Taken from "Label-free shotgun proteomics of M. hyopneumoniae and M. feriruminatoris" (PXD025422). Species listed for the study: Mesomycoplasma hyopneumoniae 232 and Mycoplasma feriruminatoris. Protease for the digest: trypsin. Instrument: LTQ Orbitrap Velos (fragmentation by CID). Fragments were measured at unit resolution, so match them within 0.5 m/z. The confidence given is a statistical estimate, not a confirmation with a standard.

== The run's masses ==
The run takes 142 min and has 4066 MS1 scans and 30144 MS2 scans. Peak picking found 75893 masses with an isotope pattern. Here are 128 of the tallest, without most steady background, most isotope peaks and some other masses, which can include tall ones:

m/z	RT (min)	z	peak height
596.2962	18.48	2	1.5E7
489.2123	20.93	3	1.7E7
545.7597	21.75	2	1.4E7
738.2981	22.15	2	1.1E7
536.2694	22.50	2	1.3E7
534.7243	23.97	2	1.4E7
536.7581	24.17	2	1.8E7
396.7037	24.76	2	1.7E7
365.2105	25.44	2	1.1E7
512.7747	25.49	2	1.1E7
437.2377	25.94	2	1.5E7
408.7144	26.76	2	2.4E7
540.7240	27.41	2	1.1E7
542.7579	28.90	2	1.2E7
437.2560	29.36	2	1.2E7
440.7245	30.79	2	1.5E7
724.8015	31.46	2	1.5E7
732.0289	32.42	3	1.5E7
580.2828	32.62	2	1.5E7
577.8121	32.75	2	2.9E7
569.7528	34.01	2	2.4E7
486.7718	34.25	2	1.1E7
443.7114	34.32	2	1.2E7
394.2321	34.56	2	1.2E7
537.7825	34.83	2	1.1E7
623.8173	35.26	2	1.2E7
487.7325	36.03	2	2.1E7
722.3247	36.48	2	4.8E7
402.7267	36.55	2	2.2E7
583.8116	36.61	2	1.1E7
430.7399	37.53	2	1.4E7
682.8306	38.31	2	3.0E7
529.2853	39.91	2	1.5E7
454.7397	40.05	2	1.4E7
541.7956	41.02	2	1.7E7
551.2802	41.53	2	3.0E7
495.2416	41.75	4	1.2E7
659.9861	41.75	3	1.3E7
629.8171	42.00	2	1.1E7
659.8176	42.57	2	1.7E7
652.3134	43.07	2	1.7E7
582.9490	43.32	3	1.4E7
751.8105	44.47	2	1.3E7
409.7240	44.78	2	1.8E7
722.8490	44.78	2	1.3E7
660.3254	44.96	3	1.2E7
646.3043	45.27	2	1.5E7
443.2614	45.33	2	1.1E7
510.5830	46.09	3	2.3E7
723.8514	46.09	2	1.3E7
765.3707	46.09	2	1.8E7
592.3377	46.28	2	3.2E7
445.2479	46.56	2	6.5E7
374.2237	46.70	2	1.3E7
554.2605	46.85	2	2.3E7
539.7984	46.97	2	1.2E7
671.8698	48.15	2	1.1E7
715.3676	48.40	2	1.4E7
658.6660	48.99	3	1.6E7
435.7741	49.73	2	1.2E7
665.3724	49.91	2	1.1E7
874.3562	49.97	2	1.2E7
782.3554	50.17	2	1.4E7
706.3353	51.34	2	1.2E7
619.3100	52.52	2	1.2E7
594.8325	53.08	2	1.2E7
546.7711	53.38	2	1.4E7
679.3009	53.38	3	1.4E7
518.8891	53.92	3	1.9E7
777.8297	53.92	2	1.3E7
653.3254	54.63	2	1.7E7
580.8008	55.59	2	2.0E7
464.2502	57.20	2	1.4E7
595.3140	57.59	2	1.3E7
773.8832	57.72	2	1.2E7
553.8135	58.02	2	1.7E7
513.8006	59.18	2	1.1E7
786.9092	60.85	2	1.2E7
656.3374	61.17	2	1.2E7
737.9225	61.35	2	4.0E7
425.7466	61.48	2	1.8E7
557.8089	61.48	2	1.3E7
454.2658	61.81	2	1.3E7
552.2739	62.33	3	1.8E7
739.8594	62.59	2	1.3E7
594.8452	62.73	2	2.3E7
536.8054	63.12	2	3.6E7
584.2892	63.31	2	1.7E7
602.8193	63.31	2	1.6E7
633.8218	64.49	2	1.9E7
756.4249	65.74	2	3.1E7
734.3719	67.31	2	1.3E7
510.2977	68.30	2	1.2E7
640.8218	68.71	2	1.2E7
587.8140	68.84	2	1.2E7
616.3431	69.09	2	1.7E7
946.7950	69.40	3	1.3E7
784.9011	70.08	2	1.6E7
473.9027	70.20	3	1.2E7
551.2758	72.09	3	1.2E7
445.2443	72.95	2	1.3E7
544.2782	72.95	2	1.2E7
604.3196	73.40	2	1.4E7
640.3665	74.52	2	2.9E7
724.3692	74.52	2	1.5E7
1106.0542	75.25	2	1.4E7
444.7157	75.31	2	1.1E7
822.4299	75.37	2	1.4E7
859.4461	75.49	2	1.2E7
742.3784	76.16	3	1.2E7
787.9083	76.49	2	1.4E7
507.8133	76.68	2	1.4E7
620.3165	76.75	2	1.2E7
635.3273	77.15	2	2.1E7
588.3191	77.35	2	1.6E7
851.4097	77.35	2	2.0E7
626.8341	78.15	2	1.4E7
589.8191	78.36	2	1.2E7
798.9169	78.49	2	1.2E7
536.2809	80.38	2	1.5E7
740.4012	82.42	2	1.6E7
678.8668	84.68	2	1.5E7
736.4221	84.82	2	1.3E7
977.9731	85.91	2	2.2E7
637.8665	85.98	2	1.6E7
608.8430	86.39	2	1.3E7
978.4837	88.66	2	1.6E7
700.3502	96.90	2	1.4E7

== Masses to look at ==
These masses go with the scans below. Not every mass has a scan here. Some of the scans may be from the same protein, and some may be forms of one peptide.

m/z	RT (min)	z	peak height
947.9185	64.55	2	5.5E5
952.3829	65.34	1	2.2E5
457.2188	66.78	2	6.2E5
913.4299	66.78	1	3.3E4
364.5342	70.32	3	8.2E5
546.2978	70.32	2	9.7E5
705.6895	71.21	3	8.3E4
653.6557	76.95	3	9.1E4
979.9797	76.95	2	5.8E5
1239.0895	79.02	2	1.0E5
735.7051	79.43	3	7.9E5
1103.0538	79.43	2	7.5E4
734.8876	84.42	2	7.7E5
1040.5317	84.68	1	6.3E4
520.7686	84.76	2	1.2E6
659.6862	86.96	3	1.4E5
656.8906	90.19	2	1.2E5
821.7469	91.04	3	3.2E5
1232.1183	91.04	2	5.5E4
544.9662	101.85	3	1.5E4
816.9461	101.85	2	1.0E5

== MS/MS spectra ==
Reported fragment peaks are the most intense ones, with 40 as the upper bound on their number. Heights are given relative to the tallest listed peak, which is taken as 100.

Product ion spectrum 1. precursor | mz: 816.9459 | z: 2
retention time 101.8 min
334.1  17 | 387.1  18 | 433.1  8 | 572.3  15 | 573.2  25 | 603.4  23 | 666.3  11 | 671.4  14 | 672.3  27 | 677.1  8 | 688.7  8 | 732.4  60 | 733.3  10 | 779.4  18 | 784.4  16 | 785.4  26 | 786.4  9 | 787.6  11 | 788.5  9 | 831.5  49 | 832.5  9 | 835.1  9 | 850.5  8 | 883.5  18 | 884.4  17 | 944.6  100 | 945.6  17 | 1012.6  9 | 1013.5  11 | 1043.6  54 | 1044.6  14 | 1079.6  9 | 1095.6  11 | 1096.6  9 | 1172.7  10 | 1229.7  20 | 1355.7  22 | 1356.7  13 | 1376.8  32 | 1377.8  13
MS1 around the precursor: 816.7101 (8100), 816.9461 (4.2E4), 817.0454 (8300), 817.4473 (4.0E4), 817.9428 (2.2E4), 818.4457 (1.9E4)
Suggested sequence: QQFGEVLVETLEIK
Reliability: 0.99
From: Asparagine--tRNA ligase (asnS, Q600N9, Mesomycoplasma hyopneumoniae)
Peaks accounted for: 603.4 y_5, 732.4 y_6, 831.5 y_7, 944.6 y_8, 1043.6 y_9, 1172.7 y_10, 1229.7 y_11, 1376.8 y_12, 387.1 b_3-NH3, 572.3 b_5-H2O, 573.2 b_5-NH3, 671.4 b_6-H2O, 672.3 b_6-NH3, 784.4 b_7-H2O, 785.4 b_7-NH3, 883.5 b_8-H2O, 1012.6 b_9-H2O, 1013.5 b_9-NH3, 1355.7 b_12-H2O, 433.1 a_4, 733.3 y_6 iso1, 786.4 b_7-NH3 iso1, 832.5 y_7 iso1, 945.6 y_8 iso1, 1044.6 y_9 iso1, 1356.7 b_12-H2O iso1, 1377.8 y_12 iso1

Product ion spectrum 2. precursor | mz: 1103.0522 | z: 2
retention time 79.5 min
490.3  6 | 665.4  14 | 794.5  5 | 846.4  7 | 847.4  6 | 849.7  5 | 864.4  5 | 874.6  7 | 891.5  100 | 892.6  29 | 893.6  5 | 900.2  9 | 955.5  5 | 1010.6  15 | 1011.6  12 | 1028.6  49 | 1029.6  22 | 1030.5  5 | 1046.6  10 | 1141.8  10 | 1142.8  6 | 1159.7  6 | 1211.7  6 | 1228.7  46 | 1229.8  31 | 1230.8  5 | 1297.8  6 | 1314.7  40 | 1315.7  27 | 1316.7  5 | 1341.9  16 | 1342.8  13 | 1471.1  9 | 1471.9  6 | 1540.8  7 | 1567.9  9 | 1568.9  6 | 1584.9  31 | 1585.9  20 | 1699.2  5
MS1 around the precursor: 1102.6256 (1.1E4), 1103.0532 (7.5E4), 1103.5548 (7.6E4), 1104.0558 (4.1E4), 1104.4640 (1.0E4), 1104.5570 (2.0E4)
Suggested sequence: MFQTINEISIHPELYNQK
Reliability: 0.99
From: Asparagine--tRNA ligase (asnS, Q600N9, Mesomycoplasma hyopneumoniae)
Peaks accounted for: 665.4 y_5, 794.5 y_6, 891.5 y_7, 1028.6 y_8, 1141.8 y_9, 1228.7 y_10, 1341.9 y_11, 1584.9 y_13, 849.7 y_14++, 900.2 y_15++, 864.4 b_7, 1314.7 b_11, 1540.8 b_13, 874.6 y_7-NH3, 1010.6 y_8-H2O, 1211.7 y_10-NH3, 1567.9 y_13-NH3, 490.3 b_4-H2O, 846.4 b_7-H2O, 1046.6 b_9-H2O, 1159.7 b_10-H2O, 1297.8 b_11-NH3, 892.6 y_7 iso1, 1029.6 y_8 iso1, 1142.8 y_9 iso1, 1229.8 y_10 iso1, 1315.7 b_11 iso1, 1342.8 y_11 iso1, 1568.9 y_13-NH3 iso1, 1585.9 y_13 iso1

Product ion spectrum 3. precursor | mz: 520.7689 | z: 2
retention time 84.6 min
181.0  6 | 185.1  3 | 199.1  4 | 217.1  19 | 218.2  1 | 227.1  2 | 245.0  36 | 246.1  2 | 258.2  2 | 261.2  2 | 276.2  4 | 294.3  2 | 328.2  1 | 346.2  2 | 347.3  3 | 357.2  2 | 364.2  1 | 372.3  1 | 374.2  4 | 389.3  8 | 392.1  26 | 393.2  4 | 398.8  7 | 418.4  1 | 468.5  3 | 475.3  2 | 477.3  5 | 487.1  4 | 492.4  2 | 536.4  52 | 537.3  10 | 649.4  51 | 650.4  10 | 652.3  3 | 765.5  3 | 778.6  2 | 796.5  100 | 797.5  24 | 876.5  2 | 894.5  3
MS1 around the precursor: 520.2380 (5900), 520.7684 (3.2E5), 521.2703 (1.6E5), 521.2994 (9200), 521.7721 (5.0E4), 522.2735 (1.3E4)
Suggested sequence: DEFIFLEK
Reliability: 0.99
From: Asparagine--tRNA ligase (asnS, Q600N9, Mesomycoplasma hyopneumoniae)
Peaks accounted for: 276.2 y_2, 389.3 y_3, 536.4 y_4, 649.4 y_5, 796.5 y_6, 398.8 y_6++, 245.0 b_2, 392.1 b_3, 652.3 b_5, 765.5 b_6, 894.5 b_7, 374.2 b_3-H2O, 217.1 a_2, 364.2 a_3, 477.3 a_4, 393.2 b_3 iso1, 537.3 y_4 iso1, 650.4 y_5 iso1, 797.5 y_6 iso1

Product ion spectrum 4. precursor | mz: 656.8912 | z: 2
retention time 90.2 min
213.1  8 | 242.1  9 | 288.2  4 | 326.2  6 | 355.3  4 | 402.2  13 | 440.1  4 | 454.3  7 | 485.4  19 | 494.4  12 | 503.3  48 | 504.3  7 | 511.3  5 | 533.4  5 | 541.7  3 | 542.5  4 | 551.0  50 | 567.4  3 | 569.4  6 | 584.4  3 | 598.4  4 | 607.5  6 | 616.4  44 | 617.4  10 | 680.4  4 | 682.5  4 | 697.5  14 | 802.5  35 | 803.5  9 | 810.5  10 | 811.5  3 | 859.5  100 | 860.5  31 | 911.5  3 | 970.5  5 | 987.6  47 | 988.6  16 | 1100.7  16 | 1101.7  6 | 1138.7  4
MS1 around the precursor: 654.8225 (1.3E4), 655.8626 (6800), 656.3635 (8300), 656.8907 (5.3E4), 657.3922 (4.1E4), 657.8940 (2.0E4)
Suggested sequence: VLIQGWITNIR
Reliability: 0.99
From: Asparagine--tRNA ligase (asnS, Q600N9, Mesomycoplasma hyopneumoniae)
Peaks accounted for: 288.2 y_2, 402.2 y_3, 503.3 y_4, 616.4 y_5, 802.5 y_6, 859.5 y_7, 987.6 y_8, 1100.7 y_9, 551.0 y_9++, 607.5 y_10++, 213.1 b_2, 326.2 b_3, 454.3 b_4, 511.3 b_5, 697.5 b_6, 810.5 b_7, 911.5 b_8, 1138.7 b_10, 598.4 y_5-H2O, 970.5 y_8-NH3, 680.4 b_6-NH3, 485.4 y_4-H2O or y_8-H2O++, 494.4 b_5-NH3 or y_8++, 504.3 y_4 iso1, 617.4 y_5 iso1, 803.5 y_6 iso1, 811.5 b_7 iso1, 860.5 y_7 iso1, 988.6 y_8 iso1, 1101.7 y_9 iso1

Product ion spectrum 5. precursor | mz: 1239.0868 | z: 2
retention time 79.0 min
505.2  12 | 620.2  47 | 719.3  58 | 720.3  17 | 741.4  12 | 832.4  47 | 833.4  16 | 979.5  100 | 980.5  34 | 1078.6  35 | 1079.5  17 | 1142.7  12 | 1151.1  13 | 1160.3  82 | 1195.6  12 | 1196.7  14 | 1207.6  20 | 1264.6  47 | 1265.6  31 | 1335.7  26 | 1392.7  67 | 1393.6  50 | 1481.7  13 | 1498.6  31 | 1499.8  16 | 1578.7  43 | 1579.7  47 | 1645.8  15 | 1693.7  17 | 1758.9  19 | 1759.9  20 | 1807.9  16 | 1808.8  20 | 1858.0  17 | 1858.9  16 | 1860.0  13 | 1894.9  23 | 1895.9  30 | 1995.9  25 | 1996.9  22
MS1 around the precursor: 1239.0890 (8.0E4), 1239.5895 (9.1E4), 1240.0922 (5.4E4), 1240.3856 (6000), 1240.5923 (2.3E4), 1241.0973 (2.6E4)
Suggested sequence: SAPILTSNDGEGAGEVFIVDDENK
Reliability: 0.99
From: Asparagine--tRNA ligase (asnS, Q600N9, Mesomycoplasma hyopneumoniae)
Peaks accounted for: 505.2 y_4, 620.2 y_5, 719.3 y_6, 832.4 y_7, 979.5 y_8, 1078.6 y_9, 1207.6 y_10, 1264.6 y_11, 1335.7 y_12, 1392.7 y_13, 1578.7 y_15, 1693.7 y_16, 1807.9 y_17, 1894.9 y_18, 1995.9 y_19, 1160.3 y_22++, 1142.7 b_12, 1498.6 b_16, 1645.8 b_17, 1758.9 b_18, 1858.0 b_19, 1151.1 y_22-H2O++, 1196.7 b_13-NH3, 1481.7 b_16-NH3, 1195.6 b_13-H2O or y_23++, 720.3 y_6 iso1, 833.4 y_7 iso1, 980.5 y_8 iso1, 1079.5 y_9 iso1, 1265.6 y_11 iso1, 1393.6 y_13 iso1, 1499.8 b_16 iso1, 1579.7 y_15 iso1, 1759.9 b_18 iso1, 1808.8 y_17 iso1, 1858.9 b_19 iso1, 1895.9 y_18 iso1, 1996.9 y_19 iso1

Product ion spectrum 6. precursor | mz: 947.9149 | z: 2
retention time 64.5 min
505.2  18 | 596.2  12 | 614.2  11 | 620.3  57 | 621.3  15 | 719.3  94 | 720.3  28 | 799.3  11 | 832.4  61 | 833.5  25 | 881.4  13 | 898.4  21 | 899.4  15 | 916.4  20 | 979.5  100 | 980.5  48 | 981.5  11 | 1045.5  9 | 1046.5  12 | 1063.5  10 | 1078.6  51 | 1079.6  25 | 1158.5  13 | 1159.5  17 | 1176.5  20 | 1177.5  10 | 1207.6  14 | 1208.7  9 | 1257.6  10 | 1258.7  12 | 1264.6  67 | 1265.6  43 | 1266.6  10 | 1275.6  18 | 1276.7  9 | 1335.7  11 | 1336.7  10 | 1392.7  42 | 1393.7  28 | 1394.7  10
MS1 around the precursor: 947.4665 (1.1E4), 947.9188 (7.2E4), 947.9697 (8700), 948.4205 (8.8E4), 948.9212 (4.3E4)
Compared with scan 5, this peptide measures about 582.34 Da lighter. The peaks in common include scan 5's y_6, y_7, y_8, y_9, y_10, y_11, y_12 and y_13. Shifted by that mass: that scan's b_16 to 916.4 (b_10 here), b_17 to 1063.5 (b_11 here), b_18 to 1176.5 (b_12 here), b_19 to 1275.6 (b_13 here).
Suggested sequence: SNDGEGAGEVFIVDDENK
Reliability: 0.99
From: Asparagine--tRNA ligase (asnS, Q600N9, Mesomycoplasma hyopneumoniae)
Peaks accounted for: 505.2 y_4, 620.3 y_5, 719.3 y_6, 832.4 y_7, 979.5 y_8, 1078.6 y_9, 1207.6 y_10, 1264.6 y_11, 1335.7 y_12, 1392.7 y_13, 916.4 b_10, 1063.5 b_11, 1176.5 b_12, 1275.6 b_13, 614.2 b_7-NH3, 799.3 b_9-H2O, 898.4 b_10-H2O, 1045.5 b_11-H2O, 1046.5 b_11-NH3, 1158.5 b_12-H2O, 1159.5 b_12-NH3, 1257.6 b_13-H2O, 621.3 y_5 iso1, 720.3 y_6 iso1, 833.5 y_7 iso1, 980.5 y_8 iso1, 1079.6 y_9 iso1, 1177.5 b_12 iso1, 1208.7 y_10 iso1, 1265.6 y_11 iso1, 1276.7 b_13 iso1, 1336.7 y_12 iso1, 1393.7 y_13 iso1

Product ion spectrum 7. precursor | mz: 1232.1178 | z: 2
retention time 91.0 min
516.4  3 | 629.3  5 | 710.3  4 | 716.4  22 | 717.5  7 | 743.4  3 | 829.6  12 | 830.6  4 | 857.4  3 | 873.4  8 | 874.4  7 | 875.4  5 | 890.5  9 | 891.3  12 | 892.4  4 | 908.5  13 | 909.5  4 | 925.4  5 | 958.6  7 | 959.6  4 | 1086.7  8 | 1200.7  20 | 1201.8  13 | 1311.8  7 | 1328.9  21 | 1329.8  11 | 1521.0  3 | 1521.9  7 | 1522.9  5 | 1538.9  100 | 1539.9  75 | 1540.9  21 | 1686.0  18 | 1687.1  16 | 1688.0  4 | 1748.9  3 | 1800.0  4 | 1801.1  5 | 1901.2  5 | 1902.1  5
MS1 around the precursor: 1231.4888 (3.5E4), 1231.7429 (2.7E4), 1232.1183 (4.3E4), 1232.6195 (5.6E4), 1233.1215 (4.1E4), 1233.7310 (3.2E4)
Suggested sequence: GNNYNTNFPIQNQEISLEVLR
Reliability: 0.99
From: Asparagine--tRNA ligase (asnS, Q600N9, Mesomycoplasma hyopneumoniae)
Peaks accounted for: 516.4 y_4, 629.3 y_5, 716.4 y_6, 829.6 y_7, 958.6 y_8, 1086.7 y_9, 1200.7 y_10, 1328.9 y_11, 1538.9 y_13, 1686.0 y_14, 1800.0 y_15, 1901.2 y_16, 925.4 b_8, 1311.8 y_11-NH3, 1521.0 y_13-H2O, 1521.9 y_13-NH3, 908.5 b_8-NH3, 717.5 y_6 iso1, 830.6 y_7 iso1, 909.5 b_8-NH3 iso1, 959.6 y_8 iso1, 1201.8 y_10 iso1, 1329.8 y_11 iso1, 1522.9 y_13-NH3 iso1, 1539.9 y_13 iso1, 1687.1 y_14 iso1, 1801.1 y_15 iso1, 1902.1 y_16 iso1

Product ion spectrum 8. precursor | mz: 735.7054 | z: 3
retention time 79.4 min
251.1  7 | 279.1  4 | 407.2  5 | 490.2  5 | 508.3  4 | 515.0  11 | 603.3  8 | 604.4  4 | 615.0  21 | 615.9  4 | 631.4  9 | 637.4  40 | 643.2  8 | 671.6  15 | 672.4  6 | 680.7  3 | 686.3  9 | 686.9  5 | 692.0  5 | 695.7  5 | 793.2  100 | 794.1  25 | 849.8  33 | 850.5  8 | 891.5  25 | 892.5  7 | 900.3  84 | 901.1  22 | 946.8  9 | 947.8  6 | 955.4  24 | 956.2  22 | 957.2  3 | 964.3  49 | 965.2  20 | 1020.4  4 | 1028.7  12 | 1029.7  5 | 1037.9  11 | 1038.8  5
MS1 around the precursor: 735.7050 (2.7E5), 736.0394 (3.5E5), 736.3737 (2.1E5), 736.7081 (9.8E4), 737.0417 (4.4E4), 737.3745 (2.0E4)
Same neutral mass as scan 2, in a different charge state and at about the same time. Shared peaks include scan 2's y_7, y_14++ and y_15++.
Suggested sequence: MFQTINEISIHPELYNQK
Reliability: 0.99
From: Asparagine--tRNA ligase (asnS, Q600N9, Mesomycoplasma hyopneumoniae)
Peaks accounted for: 891.5 y_7, 515.0 y_8++, 615.0 y_10++, 671.6 y_11++, 793.2 y_13++, 849.8 y_14++, 900.3 y_15++, 964.3 y_16++, 643.2 y_16+++, 1037.9 y_17++, 279.1 b_2, 407.2 b_3, 508.3 b_4, 686.3 y_17-H2O+++, 490.2 b_4-H2O, 603.3 b_5-H2O, 251.1 a_2, 955.4 y_16-H2O++ or y_16-NH3++, 1028.7 y_8 or y_17-H2O++, 892.5 y_7 iso1

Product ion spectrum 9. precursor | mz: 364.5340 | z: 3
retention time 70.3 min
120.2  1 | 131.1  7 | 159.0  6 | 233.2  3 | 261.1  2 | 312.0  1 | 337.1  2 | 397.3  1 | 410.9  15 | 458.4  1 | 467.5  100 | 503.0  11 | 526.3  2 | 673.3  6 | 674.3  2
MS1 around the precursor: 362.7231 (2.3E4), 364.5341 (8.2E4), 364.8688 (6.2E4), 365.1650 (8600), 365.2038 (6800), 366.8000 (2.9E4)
Suggested sequence: SALFFEIHK
Reliability: 0.99
From: Asparagine--tRNA ligase (asnS, Q600N9, Mesomycoplasma hyopneumoniae)
Peaks accounted for: 397.3 y_3, 526.3 y_4, 673.3 y_5, 410.9 y_6++, 467.5 y_7++, 503.0 y_8++, 159.0 b_2, 131.1 a_2, 674.3 y_5 iso1

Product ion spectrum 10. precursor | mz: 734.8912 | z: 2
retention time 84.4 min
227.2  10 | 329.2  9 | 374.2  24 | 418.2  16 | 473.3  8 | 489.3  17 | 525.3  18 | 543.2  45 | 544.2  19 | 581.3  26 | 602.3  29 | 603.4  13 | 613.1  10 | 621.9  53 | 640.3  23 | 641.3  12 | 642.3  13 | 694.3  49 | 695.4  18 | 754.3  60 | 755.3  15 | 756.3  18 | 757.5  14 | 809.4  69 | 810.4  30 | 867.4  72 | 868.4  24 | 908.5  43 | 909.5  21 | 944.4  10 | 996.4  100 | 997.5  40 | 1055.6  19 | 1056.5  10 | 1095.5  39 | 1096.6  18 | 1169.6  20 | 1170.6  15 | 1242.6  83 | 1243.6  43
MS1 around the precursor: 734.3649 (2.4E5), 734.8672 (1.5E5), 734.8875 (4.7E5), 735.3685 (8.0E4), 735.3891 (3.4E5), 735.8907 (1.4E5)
Suggested sequence: IIFVELNDGSSFK
Reliability: 0.99
From: Asparagine--tRNA ligase (asnS, Q600N9, Mesomycoplasma hyopneumoniae)
Peaks accounted for: 525.3 y_5, 640.3 y_6, 754.3 y_7, 867.4 y_8, 996.4 y_9, 1095.5 y_10, 1242.6 y_11, 621.9 y_11++, 227.2 b_2, 374.2 b_3, 473.3 b_4, 602.3 b_5, 944.4 b_8, 603.4 b_5 iso1, 641.3 y_6 iso1, 755.3 y_7 iso1, 868.4 y_8 iso1, 997.5 y_9 iso1, 1096.6 y_10 iso1, 1243.6 y_11 iso1

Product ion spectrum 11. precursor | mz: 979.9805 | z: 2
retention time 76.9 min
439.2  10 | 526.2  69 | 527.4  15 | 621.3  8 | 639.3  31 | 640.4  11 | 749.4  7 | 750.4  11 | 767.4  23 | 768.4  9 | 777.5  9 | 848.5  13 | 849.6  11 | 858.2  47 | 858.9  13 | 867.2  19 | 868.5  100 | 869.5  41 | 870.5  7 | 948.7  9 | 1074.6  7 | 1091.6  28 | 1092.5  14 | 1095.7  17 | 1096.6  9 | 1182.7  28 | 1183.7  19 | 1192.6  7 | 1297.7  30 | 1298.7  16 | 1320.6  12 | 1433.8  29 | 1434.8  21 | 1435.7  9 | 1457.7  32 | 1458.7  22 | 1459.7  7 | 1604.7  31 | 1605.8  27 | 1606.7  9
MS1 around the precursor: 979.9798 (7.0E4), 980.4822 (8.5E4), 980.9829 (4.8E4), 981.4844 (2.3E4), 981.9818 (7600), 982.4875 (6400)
Suggested sequence: LLQFC[+57.0215]DSQVTQISYEK
Reliability: 0.99
From: Asparagine--tRNA ligase (asnS, Q600N9, Mesomycoplasma hyopneumoniae)
Peaks accounted for: 439.2 y_3, 526.2 y_4, 639.3 y_5, 767.4 y_6, 868.5 y_7, 1095.7 y_9, 1182.7 y_10, 1297.7 y_11, 1457.7 y_12, 1604.7 y_13, 867.2 y_14++, 777.5 b_6, 1091.6 b_9, 1192.6 b_10, 1320.6 b_11, 1433.8 b_12, 621.3 y_5-H2O, 750.4 y_6-NH3, 858.2 y_14-H2O++, 1074.6 b_9-NH3, 527.4 y_4 iso1, 640.4 y_5 iso1, 768.4 y_6 iso1, 869.5 y_7 iso1, 1092.5 b_9 iso1, 1096.6 y_9 iso1, 1183.7 y_10 iso1, 1298.7 y_11 iso1, 1434.8 b_12 iso1, 1458.7 y_12 iso1, 1605.8 y_13 iso1

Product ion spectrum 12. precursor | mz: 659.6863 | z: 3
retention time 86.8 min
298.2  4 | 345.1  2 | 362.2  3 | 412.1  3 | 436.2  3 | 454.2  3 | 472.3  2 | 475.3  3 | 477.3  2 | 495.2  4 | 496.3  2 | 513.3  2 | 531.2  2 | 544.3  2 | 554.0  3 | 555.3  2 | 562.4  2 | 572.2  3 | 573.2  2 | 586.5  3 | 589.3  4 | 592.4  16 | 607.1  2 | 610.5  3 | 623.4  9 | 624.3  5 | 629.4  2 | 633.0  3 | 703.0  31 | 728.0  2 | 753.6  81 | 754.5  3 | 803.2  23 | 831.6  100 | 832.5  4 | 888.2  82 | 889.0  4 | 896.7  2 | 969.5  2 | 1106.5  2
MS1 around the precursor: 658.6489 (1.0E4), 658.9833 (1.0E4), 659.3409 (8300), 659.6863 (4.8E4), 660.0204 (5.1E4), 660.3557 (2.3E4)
Suggested sequence: TTLGVTGQLHAEAYALGFK
Reliability: 0.90
From: Asparagine--tRNA ligase (asnS, Q600N9, Mesomycoplasma hyopneumoniae)
Peaks accounted for: 969.5 y_9, 1106.5 y_10, 554.0 y_10++, 610.5 y_11++, 703.0 y_13++, 753.6 y_14++, 803.2 y_15++, 831.6 y_16++, 888.2 y_17++, 592.4 y_17+++, 472.3 b_5, 436.2 b_9++, 298.2 b_3-H2O, 454.2 b_5-H2O, 555.3 b_6-H2O

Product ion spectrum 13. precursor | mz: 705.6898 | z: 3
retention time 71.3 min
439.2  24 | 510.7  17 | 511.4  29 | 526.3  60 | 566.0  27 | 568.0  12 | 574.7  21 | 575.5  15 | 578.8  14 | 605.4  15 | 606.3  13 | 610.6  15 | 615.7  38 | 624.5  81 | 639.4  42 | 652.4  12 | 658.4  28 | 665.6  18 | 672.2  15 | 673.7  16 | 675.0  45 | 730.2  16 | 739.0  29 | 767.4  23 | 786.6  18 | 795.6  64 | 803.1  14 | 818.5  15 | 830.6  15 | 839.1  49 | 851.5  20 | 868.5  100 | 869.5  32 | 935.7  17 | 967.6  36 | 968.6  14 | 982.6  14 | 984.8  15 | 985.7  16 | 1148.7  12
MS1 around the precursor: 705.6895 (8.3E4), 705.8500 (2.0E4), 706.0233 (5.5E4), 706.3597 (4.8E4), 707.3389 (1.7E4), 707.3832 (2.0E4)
Compared with scan 11, the neutral mass is about 156.10 Da heavier. Shared peaks include scan 11's y_3, y_4, y_5, y_6 and y_7.
Suggested sequence: RLLQFC[+57.0215]DSQVTQISYEK
Reliability: 0.99
From: Asparagine--tRNA ligase (asnS, Q600N9, Mesomycoplasma hyopneumoniae)
Peaks accounted for: 439.2 y_3, 526.3 y_4, 639.4 y_5, 767.4 y_6, 868.5 y_7, 967.6 y_8, 803.1 y_13++, 511.4 b_4, 658.4 b_5, 818.5 b_6, 510.7 b_8++, 1148.7 b_9, 574.7 b_9++, 624.5 b_10++, 675.0 b_11++, 739.0 b_12++, 795.6 b_13++, 839.1 b_14++, 851.5 y_7-NH3, 566.0 b_9-H2O++, 786.6 b_13-H2O++, 869.5 y_7 iso1, 968.6 y_8 iso1

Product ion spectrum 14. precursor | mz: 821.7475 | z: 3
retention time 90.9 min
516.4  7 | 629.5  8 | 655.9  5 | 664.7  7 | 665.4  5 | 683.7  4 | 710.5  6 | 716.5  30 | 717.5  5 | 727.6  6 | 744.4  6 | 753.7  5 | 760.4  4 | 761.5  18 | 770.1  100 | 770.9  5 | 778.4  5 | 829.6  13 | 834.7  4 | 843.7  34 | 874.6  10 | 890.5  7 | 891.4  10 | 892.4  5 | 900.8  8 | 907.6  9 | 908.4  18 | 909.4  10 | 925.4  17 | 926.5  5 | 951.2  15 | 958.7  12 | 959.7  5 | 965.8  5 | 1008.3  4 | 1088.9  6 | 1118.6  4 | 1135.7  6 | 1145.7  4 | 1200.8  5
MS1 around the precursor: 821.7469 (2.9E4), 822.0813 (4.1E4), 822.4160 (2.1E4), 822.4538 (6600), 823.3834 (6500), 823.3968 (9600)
The same neutral mass as scan 7, in a different charge state and at about the same time. Shared peaks include scan 7's b_8, y_4, y_5, y_6, y_7, y_8 and y_10.
Suggested sequence: GNNYNTNFPIQNQEISLEVLR
Reliability: 0.99
From: Asparagine--tRNA ligase (asnS, Q600N9, Mesomycoplasma hyopneumoniae)
Peaks accounted for: 516.4 y_4, 629.5 y_5, 716.5 y_6, 829.6 y_7, 958.7 y_8, 1200.8 y_10, 770.1 y_13++, 843.7 y_14++, 900.8 y_15++, 951.2 y_16++, 1008.3 y_17++, 778.4 b_7, 925.4 b_8, 1135.7 b_10, 874.6 b_15++, 760.4 b_7-H2O, 908.4 b_8-NH3, 1118.6 b_10-NH3, 744.4 b_13-H2O++, 717.5 y_6 iso1, 909.4 b_8-NH3 iso1, 926.5 b_8 iso1, 959.7 y_8 iso1

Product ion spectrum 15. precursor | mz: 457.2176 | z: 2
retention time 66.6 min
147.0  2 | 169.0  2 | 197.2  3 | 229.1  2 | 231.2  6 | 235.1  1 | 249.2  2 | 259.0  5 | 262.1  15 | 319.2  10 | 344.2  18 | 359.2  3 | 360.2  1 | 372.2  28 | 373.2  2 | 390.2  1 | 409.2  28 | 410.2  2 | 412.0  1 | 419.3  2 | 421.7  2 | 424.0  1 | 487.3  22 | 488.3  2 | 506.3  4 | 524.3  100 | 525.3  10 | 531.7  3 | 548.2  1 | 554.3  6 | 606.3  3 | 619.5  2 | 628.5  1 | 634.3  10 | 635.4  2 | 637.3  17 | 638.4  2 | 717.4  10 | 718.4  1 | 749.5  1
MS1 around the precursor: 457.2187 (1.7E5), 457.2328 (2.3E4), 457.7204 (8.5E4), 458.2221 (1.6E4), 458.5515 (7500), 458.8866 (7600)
Suggested sequence: EFIDFDK
Reliability: 0.95
From: Asparagine--tRNA ligase (asnS, Q600N9, Mesomycoplasma hyopneumoniae)
Peaks accounted for: 262.1 y_2, 409.2 y_3, 524.3 y_4, 637.3 y_5, 319.2 y_5++, 506.3 y_4-H2O, 619.5 y_5-H2O, 259.0 b_2-H2O, 372.2 b_3-H2O, 487.3 b_4-H2O, 634.3 b_5-H2O, 373.2 b_3-H2O iso1, 410.2 y_3 iso1, 488.3 b_4-H2O iso1, 525.3 y_4 iso1, 635.4 b_5-H2O iso1, 638.4 y_5 iso1

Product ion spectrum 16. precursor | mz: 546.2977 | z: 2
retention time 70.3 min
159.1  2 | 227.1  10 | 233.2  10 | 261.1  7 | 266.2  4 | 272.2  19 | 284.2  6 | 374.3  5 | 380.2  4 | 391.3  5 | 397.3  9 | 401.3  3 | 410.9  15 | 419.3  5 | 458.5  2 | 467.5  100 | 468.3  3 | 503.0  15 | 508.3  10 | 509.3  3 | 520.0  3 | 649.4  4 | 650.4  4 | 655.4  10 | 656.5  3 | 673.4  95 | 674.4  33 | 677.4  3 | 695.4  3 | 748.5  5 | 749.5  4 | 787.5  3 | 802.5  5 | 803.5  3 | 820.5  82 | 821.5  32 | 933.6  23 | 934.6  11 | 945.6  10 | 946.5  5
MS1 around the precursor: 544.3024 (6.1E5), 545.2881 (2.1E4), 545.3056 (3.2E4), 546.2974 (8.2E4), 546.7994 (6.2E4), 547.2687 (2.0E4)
The same neutral mass as scan 9, in a different charge state and at about the same time. Shared peaks include that scan's b_2, y_3, y_5, y_6++, y_7++ and y_8++.
Suggested sequence: SALFFEIHK
Reliability: 0.99
From: Asparagine--tRNA ligase (asnS, Q600N9, Mesomycoplasma hyopneumoniae)
Peaks accounted for: 284.2 y_2, 397.3 y_3, 673.4 y_5, 820.5 y_6, 410.9 y_6++, 933.6 y_7, 467.5 y_7++, 503.0 y_8++, 159.1 b_2, 272.2 b_3, 419.3 b_4, 695.4 b_6, 945.6 b_8, 266.2 y_2-H2O, 380.2 y_3-NH3, 508.3 y_4-H2O, 655.4 y_5-H2O, 802.5 y_6-H2O, 401.3 b_4-H2O, 677.4 b_6-H2O, 391.3 a_4, 674.4 y_5 iso1, 821.5 y_6 iso1, 934.6 y_7 iso1, 946.5 b_8 iso1

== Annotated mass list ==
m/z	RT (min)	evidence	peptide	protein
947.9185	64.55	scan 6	SNDGEGAGEVFIVDDENK	asnS
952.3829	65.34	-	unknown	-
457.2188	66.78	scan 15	EFIDFDK	asnS
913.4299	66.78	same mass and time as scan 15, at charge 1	EFIDFDK	asnS
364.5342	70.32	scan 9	SALFFEIHK	asnS
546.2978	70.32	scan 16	SALFFEIHK	asnS
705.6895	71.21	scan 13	RLLQFC[+57.0215]DSQVTQISYEK	asnS
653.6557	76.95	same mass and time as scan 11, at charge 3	LLQFC[+57.0215]DSQVTQISYEK	asnS
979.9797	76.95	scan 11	LLQFC[+57.0215]DSQVTQISYEK	asnS
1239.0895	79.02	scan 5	SAPILTSNDGEGAGEVFIVDDENK	asnS
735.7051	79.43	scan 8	MFQTINEISIHPELYNQK	asnS
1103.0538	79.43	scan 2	MFQTINEISIHPELYNQK	asnS
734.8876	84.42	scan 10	IIFVELNDGSSFK	asnS
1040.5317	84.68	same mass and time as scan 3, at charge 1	DEFIFLEK	asnS
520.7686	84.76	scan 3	DEFIFLEK	asnS
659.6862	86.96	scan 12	TTLGVTGQLHAEAYALGFK	asnS
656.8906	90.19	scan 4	VLIQGWITNIR	asnS
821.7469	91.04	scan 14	GNNYNTNFPIQNQEISLEVLR	asnS
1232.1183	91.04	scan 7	GNNYNTNFPIQNQEISLEVLR	asnS
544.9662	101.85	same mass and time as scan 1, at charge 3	QQFGEVLVETLEIK	asnS
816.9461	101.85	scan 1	QQFGEVLVETLEIK	asnS

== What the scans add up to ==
- Scans 1, 2, 3, 4, 5, 6, 7, 8, 9, 10, 11, 12, 13, 14, 15 and 16: 13 peptides of Asparagine--tRNA ligase (asnS, Q600N9, Mesomycoplasma hyopneumoniae). These scans cover residues 1-18, 20-30, 35-47, 56-62, 85-119, 139-147, 158-181, 188-206, 265-272 and 281-297 of its 449 residues.